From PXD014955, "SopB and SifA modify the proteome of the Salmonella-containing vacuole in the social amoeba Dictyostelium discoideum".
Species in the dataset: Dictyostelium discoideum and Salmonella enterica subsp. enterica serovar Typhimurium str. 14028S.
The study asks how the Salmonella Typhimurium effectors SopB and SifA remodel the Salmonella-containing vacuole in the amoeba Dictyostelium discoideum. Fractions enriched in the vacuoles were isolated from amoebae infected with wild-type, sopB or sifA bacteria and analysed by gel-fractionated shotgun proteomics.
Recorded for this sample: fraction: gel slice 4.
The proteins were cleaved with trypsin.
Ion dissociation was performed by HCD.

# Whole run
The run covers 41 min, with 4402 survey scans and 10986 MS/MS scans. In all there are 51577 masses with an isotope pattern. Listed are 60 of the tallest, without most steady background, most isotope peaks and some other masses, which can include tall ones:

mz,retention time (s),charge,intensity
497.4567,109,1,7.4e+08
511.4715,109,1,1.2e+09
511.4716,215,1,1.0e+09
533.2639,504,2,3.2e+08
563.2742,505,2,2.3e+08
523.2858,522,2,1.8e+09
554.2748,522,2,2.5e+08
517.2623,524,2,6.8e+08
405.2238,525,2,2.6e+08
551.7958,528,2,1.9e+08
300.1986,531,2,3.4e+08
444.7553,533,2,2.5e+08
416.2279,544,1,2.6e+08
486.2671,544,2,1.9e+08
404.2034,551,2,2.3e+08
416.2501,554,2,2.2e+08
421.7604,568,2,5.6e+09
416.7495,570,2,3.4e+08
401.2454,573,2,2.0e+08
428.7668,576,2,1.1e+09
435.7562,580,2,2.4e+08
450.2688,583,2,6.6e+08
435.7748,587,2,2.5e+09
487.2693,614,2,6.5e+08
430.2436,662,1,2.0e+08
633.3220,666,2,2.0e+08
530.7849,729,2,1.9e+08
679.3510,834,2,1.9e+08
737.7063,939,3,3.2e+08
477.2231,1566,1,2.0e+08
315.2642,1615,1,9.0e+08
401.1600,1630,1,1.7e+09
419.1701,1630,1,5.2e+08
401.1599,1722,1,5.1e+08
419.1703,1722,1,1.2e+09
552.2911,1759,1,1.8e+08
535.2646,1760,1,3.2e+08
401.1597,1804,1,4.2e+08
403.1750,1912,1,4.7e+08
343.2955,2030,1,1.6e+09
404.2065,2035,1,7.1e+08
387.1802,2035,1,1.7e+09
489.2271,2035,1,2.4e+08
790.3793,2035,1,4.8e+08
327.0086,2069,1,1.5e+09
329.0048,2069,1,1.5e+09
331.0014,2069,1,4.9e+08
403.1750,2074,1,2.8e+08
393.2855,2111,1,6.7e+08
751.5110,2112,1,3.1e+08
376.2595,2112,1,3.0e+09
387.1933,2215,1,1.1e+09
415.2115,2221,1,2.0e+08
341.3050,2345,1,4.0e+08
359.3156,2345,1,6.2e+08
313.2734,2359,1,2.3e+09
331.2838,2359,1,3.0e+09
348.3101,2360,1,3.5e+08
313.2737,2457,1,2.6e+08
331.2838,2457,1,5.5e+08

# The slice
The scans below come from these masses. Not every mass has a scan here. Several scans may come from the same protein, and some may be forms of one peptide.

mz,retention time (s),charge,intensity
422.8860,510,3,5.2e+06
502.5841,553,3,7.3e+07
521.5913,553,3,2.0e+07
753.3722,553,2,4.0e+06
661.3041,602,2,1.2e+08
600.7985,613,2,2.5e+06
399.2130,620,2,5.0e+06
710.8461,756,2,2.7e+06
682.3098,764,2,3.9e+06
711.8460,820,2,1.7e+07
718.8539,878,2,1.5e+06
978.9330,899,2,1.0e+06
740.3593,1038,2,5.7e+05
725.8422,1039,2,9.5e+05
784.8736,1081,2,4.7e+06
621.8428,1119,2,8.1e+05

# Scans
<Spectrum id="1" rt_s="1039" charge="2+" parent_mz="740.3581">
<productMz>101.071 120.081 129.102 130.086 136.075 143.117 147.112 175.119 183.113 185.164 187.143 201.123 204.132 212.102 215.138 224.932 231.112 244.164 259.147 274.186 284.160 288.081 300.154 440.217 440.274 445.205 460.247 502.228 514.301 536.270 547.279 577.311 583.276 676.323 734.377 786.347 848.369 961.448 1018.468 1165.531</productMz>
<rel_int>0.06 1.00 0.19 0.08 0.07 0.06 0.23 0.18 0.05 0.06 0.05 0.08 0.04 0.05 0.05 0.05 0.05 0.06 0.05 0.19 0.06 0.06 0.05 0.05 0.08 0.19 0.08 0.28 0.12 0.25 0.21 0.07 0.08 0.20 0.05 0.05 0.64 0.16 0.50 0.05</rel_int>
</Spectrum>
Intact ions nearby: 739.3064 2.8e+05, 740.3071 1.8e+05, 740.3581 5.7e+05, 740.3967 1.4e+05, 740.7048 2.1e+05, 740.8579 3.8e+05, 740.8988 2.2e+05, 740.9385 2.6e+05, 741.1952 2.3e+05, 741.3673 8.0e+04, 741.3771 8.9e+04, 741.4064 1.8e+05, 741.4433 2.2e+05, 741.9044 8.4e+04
Peptide matches:
1. QSVFGLD(cam)ESGEVR [0.75]
Annotated peaks: 120.08 -> immonium F, 848.37 -> y7, 1018.47 -> y9, 502.23 -> b5-NH3, 547.28 -> y5, 676.32 -> y6, 445.21 -> b4-NH3, 274.19 -> y2, 175.12 -> y1, 961.45 -> y8, 460.25 -> y4, 583.28 -> y10++, 101.07 -> a1, 1165.53 -> y10

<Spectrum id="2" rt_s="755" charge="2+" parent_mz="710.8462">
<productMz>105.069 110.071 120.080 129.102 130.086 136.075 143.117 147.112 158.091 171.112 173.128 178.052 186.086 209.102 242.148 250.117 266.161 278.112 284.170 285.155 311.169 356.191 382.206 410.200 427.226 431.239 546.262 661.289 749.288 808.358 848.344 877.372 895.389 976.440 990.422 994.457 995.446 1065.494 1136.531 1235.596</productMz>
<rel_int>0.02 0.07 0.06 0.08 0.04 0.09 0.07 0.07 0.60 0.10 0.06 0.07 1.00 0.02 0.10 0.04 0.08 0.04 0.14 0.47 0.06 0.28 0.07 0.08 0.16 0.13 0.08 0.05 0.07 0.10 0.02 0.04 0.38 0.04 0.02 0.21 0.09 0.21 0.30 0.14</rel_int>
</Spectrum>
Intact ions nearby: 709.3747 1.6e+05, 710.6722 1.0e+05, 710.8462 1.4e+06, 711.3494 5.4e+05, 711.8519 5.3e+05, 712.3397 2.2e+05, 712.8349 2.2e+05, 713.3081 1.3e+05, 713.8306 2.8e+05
Peptide matches:
1. (cam)-GAVAAVSFDDFHK [0.70]
Annotated peaks: 186.09 -> b2, 158.09 -> a2, 285.16 -> b3, 895.39 -> y7, 1136.53 -> y10, 356.19 -> b4, 994.46 -> y8, 1065.49 -> y9, 427.23 -> b5, 284.17 -> y2, 1235.60 -> y11, 431.24 -> y3, 242.15 -> internal AVA, 808.36 -> y6, 171.11 -> internal AV, 129.10 -> y1-H2O, 546.26 -> y4, 266.16 -> y2-H2O, 143.12 -> internal AV-CO, 110.07 -> immonium H, 147.11 -> y1, 120.08 -> immonium F, 661.29 -> y5, 976.44 -> y8-H2O, 130.09 -> y1-NH3, 877.37 -> y7-H2O

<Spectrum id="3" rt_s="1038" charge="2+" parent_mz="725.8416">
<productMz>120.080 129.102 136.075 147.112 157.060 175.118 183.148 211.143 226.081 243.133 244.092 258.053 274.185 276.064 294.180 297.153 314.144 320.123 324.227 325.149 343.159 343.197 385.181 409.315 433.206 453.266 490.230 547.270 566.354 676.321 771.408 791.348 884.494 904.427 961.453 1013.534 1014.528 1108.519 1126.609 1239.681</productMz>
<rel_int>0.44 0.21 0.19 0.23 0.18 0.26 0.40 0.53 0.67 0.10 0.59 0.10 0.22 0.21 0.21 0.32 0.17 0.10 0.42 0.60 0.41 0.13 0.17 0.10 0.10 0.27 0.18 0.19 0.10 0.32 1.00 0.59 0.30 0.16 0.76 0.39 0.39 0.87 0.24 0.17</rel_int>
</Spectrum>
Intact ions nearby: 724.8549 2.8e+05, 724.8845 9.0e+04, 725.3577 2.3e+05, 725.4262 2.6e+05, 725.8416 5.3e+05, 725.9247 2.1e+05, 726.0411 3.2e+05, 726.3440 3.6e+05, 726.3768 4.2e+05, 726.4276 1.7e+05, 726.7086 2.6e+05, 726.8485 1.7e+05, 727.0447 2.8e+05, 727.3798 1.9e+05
Peptide matches:
1. (fo)-QSVFGLDESGEVR [0.90]
Annotated peaks: 1108.52 -> y10, 961.45 -> y9, 226.08 -> b2-H2O, 325.15 -> b3-H2O, 244.09 -> b2, 791.35 -> y7, 120.08 -> immonium F, 343.16 -> b3, 676.32 -> y6, 175.12 -> y1, 274.19 -> y2, 157.06 -> b1, 490.23 -> b4, 904.43 -> y8, 433.21 -> internal FGLD

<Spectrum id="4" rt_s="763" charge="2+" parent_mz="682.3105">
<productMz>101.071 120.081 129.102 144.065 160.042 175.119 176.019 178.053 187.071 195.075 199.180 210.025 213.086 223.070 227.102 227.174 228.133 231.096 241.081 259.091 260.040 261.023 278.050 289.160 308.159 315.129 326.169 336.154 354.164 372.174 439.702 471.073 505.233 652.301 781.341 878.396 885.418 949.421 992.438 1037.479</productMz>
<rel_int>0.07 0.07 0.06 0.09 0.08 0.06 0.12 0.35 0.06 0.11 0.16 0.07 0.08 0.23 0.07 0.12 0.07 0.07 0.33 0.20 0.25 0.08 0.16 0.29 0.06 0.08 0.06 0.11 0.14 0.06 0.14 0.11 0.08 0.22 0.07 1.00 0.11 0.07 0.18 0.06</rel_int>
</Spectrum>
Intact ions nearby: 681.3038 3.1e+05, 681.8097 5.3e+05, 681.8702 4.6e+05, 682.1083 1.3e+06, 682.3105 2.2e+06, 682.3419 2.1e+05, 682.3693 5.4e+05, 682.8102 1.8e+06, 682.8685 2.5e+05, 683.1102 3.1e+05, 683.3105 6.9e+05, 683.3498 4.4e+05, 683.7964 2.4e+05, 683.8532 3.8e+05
Peptide matches:
1. (ac)-ESLNPEFTDNR [0.85]
Annotated peaks: 878.40 -> y7, 241.08 -> b2-H2O, 289.16 -> y2, 652.30 -> y5, 259.09 -> b2, 992.44 -> y8, 439.70 -> y7++, 354.16 -> b3-H2O, 144.07 -> a1, 505.23 -> y4, 228.13 -> internal LN, 231.10 -> a2, 120.08 -> immonium F, 227.10 -> internal PE, 781.34 -> y6, 175.12 -> y1, 372.17 -> b3

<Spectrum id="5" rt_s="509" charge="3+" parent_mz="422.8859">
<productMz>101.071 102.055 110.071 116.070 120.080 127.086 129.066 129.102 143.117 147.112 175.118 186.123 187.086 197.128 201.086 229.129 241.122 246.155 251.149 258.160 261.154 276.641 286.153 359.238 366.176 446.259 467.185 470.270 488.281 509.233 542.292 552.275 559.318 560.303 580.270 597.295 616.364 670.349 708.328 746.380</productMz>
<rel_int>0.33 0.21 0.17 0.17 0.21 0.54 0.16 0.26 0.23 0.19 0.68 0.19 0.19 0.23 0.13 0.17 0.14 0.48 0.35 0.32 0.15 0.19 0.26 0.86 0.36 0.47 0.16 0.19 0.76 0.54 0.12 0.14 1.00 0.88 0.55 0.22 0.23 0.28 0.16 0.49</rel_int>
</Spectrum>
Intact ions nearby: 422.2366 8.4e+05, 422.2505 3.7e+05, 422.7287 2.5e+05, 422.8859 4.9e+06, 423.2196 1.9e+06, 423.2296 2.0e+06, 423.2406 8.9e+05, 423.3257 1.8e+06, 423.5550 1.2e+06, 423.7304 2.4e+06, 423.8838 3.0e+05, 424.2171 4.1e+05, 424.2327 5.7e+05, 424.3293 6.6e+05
Peptide matches:
1. IHDE(me)AQAELAR [0.90]
Annotated peaks: 559.32 -> y5, 359.24 -> y3, 488.28 -> y4, 175.12 -> y1, 580.27 -> b5, 509.23 -> b4, 246.16 -> y2, 366.18 -> b3, 251.15 -> b2, 101.07 -> immonium Q, 670.35 -> y6-NH3, 102.06 -> immonium E, 470.27 -> y4-H2O, 229.13 -> y2-NH3, 110.07 -> immonium H, 467.19 -> internal HDE(me)A, 708.33 -> b6, 552.28 -> a5, 201.09 -> internal AE, 542.29 -> y5-NH3

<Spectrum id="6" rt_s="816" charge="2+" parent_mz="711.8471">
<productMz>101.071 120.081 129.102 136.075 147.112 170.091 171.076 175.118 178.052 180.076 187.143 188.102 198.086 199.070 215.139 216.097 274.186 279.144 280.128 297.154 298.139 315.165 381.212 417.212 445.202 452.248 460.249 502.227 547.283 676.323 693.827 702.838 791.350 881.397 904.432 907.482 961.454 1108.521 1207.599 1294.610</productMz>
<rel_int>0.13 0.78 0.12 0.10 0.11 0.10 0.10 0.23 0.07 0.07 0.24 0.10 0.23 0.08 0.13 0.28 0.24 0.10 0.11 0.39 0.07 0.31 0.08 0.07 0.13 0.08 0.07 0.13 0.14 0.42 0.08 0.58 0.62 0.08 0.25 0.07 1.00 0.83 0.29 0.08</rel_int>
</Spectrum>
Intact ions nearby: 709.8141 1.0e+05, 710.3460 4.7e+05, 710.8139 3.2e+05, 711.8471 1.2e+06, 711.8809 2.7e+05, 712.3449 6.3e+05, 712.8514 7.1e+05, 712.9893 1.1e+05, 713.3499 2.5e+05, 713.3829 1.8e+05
Relative to scan 3, the neutral mass is about 27.99 Da lighter. Recurring here: scan 3's y1, y2, y6, y7, y8, y9 and y10. Moved by the same mass: that scan's b2 to 216.10, b3 to 315.17.
Peptide matches:
1. QSVFGLDESGEVR [0.99]
Annotated peaks: 961.45 -> y9, 1108.52 -> y10, 120.08 -> immonium F, 791.35 -> y7, 702.84 -> p-H2O++, 676.32 -> y6, 297.15 -> b3-H2O, 315.17 -> b3, 1207.60 -> y11, 216.10 -> b2, 904.43 -> y8, 274.19 -> y2, 175.12 -> y1, 198.09 -> b2-H2O, 547.28 -> y5, 101.07 -> a1, 502.23 -> b5-NH3, 445.20 -> b4-NH3, 188.10 -> a2, 1294.61 -> y12, 199.07 -> b2-NH3, 460.25 -> y4, 298.14 -> b3-NH3

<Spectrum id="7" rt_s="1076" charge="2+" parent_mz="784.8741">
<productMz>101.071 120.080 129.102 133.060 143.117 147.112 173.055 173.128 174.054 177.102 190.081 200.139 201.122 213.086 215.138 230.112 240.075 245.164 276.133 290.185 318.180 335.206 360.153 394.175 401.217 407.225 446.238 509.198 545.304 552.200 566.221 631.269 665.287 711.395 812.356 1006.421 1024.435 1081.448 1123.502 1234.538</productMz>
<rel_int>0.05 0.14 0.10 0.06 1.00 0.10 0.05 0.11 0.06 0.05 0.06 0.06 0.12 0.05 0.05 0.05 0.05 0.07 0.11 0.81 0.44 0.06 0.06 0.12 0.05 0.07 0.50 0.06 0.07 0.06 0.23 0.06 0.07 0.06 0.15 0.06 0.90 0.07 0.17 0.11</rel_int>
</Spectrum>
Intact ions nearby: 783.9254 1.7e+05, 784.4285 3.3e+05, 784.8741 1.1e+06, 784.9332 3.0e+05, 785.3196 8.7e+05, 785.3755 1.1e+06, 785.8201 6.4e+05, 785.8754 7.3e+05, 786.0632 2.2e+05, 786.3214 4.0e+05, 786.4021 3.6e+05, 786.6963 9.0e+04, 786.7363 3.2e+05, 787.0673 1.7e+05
Peptide matches:
1. (cam)-IFQVPDFVGDSC(cam)K [0.70]
Annotated peaks: 143.12 -> a1, 1024.44 -> y9, 290.19 -> a2, 446.24 -> b3, 318.18 -> b2, 566.22 -> y5, 1123.50 -> y10, 812.36 -> y7, 120.08 -> immonium F, 394.18 -> y3, 276.13 -> internal FQ, 1234.54 -> y11-NH3, 129.10 -> y1-H2O, 147.11 -> y1, 665.29 -> y6, 545.30 -> b4, 360.15 -> internal PDF, 631.27 -> internal PDFVGD, 1006.42 -> y9-H2O, 509.20 -> y4, 213.09 -> internal PD, 173.06 -> internal GD, 101.07 -> immonium Q

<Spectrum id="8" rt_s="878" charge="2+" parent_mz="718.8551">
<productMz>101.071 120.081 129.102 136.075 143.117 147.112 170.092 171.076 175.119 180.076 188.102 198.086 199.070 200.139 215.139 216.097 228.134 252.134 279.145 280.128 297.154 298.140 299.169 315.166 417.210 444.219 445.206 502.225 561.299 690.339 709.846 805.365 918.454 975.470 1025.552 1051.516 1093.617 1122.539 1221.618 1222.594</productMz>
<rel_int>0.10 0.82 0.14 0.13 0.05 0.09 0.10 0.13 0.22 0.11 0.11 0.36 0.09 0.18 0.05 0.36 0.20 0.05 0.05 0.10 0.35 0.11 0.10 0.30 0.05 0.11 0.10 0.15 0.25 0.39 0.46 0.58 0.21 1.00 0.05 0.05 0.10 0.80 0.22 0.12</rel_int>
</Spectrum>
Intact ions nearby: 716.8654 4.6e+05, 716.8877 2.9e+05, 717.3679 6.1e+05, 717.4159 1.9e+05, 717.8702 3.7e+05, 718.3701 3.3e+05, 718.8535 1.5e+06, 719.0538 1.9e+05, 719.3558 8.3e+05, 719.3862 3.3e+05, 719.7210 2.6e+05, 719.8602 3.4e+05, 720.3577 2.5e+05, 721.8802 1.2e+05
Compared with scan 6, the neutral mass is about 14.02 Da heavier. Recurring here: that scan's b2, b3 and y1. Shifted by that mass: that scan's y5 to 561.30, y6 to 690.34, y7 to 805.37, y8 to 918.45, y9 to 975.47.
Peptide matches:
1. QSVFGLDESGE(me)VR [0.85]
Annotated peaks: 975.47 -> y9, 120.08 -> immonium F, 1122.54 -> y10, 805.37 -> y7, 709.85 -> p-H2O++, 690.34 -> y6, 216.10 -> b2, 198.09 -> b2-H2O, 297.15 -> b3-H2O, 315.17 -> b3, 561.30 -> y5, 175.12 -> y1, 1221.62 -> y11, 918.45 -> y8, 502.23 -> b5-NH3, 444.22 -> b4-H2O, 298.14 -> b3-NH3, 188.10 -> a2, 101.07 -> a1, 445.21 -> b4-NH3, 199.07 -> b2-NH3

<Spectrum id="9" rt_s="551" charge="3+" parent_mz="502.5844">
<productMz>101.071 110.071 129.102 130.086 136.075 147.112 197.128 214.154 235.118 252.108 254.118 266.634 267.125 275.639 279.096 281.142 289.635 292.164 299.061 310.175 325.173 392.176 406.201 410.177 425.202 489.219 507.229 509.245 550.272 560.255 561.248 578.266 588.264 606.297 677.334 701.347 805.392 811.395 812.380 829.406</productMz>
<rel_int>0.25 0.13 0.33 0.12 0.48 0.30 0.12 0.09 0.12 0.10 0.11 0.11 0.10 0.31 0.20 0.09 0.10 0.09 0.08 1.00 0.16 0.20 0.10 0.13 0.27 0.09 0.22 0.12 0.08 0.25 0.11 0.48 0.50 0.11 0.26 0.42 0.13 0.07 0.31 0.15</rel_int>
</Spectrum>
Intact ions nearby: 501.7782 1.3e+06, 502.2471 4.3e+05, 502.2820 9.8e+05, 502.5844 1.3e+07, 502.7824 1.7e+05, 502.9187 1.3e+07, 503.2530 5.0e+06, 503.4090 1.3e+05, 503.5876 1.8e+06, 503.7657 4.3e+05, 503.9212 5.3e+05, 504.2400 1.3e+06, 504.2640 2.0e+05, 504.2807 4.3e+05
Peptide matches:
1. APHNSAVQIYDYK [0.99]
Annotated peaks: 310.18 -> y2, 588.26 -> y4, 578.27 -> b6, 136.08 -> immonium Y, 701.35 -> y5, 129.10 -> y1-H2O, 812.38 -> y6-NH3, 147.11 -> y1, 425.20 -> y3, 677.33 -> b7, 560.26 -> b6-H2O, 101.07 -> immonium Q, 507.23 -> b5, 279.10 -> internal YD, 829.41 -> y6, 410.18 -> internal HNSA, 805.39 -> b8, 110.07 -> immonium H, 130.09 -> y1-NH3, 235.12 -> internal PH, 254.12 -> b5++, 606.30 -> internal PHNSAV, 252.11 -> internal HN, 289.64 -> b6++, 406.20 -> y6-H2O++, 489.22 -> b5-H2O, 292.16 -> y2-H2O, 550.27 -> a6, 811.40 -> y6-H2O

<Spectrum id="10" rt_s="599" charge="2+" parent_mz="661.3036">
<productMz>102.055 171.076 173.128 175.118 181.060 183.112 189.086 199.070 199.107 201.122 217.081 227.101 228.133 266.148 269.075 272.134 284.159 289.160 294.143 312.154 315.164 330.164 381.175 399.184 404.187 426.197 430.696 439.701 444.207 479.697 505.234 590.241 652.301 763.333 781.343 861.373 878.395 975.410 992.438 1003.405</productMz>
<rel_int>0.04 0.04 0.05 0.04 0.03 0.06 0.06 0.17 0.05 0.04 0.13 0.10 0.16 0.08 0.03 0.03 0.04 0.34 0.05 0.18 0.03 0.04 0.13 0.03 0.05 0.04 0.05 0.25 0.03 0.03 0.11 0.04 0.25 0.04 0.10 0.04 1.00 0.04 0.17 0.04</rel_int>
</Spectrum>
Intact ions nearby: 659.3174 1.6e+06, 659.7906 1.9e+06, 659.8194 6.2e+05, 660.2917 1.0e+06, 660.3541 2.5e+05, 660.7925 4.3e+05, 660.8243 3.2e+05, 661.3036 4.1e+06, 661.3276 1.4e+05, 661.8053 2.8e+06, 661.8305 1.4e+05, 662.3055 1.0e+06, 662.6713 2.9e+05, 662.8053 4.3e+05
Relative to scan 4, the neutral mass is about 42.01 Da lighter. Recurring here: that scan's y1, y2, y4, y5, y6, y7, y7++ and y8. Moved by the same mass: that scan's b2 to 217.08, b3 to 330.16.
Peptide matches:
1. ESLNPEFTDNR [0.99]
Annotated peaks: 878.40 -> y7, 289.16 -> y2, 652.30 -> y5, 439.70 -> y7++, 312.15 -> b3-H2O, 199.07 -> b2-H2O, 992.44 -> y8, 228.13 -> internal LN, 217.08 -> b2, 505.23 -> y4, 227.10 -> internal PE, 781.34 -> y6, 183.11 -> internal SL-H2O, 189.09 -> a2, 430.70 -> y7-H2O++, 173.13 -> internal SL-CO, 199.11 -> internal PE-CO, 404.19 -> y3, 175.12 -> y1, 102.06 -> a1, 763.33 -> y6-H2O, 861.37 -> y7-NH3, 330.16 -> b3, 590.24 -> internal PEFTD, 201.12 -> internal SL, 426.20 -> b4-H2O, 975.41 -> y8-NH3, 272.13 -> y2-NH3, 315.16 -> internal SLN, 444.21 -> b4

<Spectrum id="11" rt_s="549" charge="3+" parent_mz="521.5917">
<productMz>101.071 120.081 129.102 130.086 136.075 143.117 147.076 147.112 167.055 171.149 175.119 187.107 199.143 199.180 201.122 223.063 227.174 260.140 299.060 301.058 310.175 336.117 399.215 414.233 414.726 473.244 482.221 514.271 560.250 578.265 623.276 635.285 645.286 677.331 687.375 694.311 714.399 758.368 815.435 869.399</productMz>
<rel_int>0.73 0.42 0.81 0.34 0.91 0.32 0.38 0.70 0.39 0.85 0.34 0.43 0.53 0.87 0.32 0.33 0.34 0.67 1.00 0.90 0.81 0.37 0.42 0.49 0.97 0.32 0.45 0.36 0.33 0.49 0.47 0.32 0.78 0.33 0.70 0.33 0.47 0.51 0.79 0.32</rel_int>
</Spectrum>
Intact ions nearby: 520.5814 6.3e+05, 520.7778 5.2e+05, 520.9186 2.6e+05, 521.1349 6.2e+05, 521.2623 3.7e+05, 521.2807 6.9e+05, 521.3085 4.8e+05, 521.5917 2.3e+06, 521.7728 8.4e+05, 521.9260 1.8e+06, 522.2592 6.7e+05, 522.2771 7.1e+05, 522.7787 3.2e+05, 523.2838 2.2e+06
Compared with scan 9, the neutral mass is about 57.02 Da heavier. The peaks in common include that scan's b6, b7, y1 and y2. Shifted by that mass: scan 9's y3 to 482.22, y4 to 645.29, y5 to 758.37.
Peptide matches:
1. APHNSAVQIYD(cam)YK [0.75]
Annotated peaks: 136.08 -> immonium Y, 310.18 -> y2, 129.10 -> y1-H2O, 645.29 -> y4, 101.07 -> immonium Q, 147.11 -> y1, 758.37 -> y5, 578.27 -> b6, 482.22 -> y3, 147.08 -> y2-NH3++, 130.09 -> y1-NH3, 677.33 -> b7, 560.25 -> b6-H2O, 869.40 -> y6-NH3

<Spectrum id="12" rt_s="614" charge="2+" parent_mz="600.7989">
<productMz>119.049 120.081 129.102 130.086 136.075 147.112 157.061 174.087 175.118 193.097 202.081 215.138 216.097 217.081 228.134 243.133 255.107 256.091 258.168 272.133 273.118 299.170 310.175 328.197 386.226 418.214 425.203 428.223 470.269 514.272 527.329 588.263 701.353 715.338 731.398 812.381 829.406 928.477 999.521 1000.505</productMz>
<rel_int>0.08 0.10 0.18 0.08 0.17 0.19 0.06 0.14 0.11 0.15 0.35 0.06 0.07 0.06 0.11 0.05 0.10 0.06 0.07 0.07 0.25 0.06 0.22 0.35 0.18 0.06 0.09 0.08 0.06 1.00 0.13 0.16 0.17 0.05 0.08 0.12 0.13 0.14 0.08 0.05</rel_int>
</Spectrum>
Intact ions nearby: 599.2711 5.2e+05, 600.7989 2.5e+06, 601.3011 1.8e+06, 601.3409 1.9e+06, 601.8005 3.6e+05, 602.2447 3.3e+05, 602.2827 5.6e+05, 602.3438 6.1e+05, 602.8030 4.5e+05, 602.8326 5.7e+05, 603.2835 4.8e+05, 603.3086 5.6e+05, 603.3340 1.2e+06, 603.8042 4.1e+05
Compared with scan 9, this peptide measures about 305.15 Da lighter. Recurring here: scan 9's y1, y2, y3, y4, y5 and y6. Moved by the same mass: scan 9's b5 to 202.08 (b2 here), b6 to 273.12 (b3 here).
Peptide matches:
1. NSAVQIYDYK [0.99]
Annotated peaks: 202.08 -> b2, 273.12 -> b3, 310.18 -> y2, 147.11 -> y1, 129.10 -> y1-H2O, 136.08 -> immonium Y, 701.35 -> y5, 588.26 -> y4, 174.09 -> a2, 928.48 -> y7, 829.41 -> y6, 812.38 -> y6-NH3, 228.13 -> internal VQ, 255.11 -> b3-H2O, 425.20 -> y3, 130.09 -> y1-NH3, 999.52 -> y8, 299.17 -> internal AVQ, 256.09 -> b3-NH3

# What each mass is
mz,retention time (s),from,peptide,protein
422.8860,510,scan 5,IHDE(me)AQAELAR,mvpA
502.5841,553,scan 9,APHNSAVQIYDYK,mvpA
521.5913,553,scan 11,APHNSAVQIYD(cam)YK (uncertain),"mvpA, if the peptide is right"
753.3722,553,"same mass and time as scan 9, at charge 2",APHNSAVQIYDYK,mvpA
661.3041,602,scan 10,ESLNPEFTDNR,mvpA
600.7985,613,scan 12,NSAVQIYDYK,mvpA
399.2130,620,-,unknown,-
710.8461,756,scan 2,(cam)-GAVAAVSFDDFHK (uncertain),"mvpA, if the peptide is right"
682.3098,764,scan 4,(ac)-ESLNPEFTDNR,mvpA
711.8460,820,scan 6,QSVFGLDESGEVR,mvpA
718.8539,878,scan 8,QSVFGLDESGE(me)VR,mvpA
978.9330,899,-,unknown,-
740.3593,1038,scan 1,QSVFGLD(cam)ESGEVR (uncertain),"mvpA, if the peptide is right"
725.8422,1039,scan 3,(fo)-QSVFGLDESGEVR,mvpA
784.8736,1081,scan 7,(cam)-IFQVPDFVGDSC(cam)K (uncertain),"mvpA, if the peptide is right"
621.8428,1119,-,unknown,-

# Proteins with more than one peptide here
- Scans 3, 4, 5, 6, 8, 9, 10 and 12: 5 peptides of Major vault protein alpha (mvpA, P34118). These scans cover residues 427-437, 447-459, 585-597 and 667-677 of its 843 residues. Scans 1, 2, 7 and 11 may belong here too.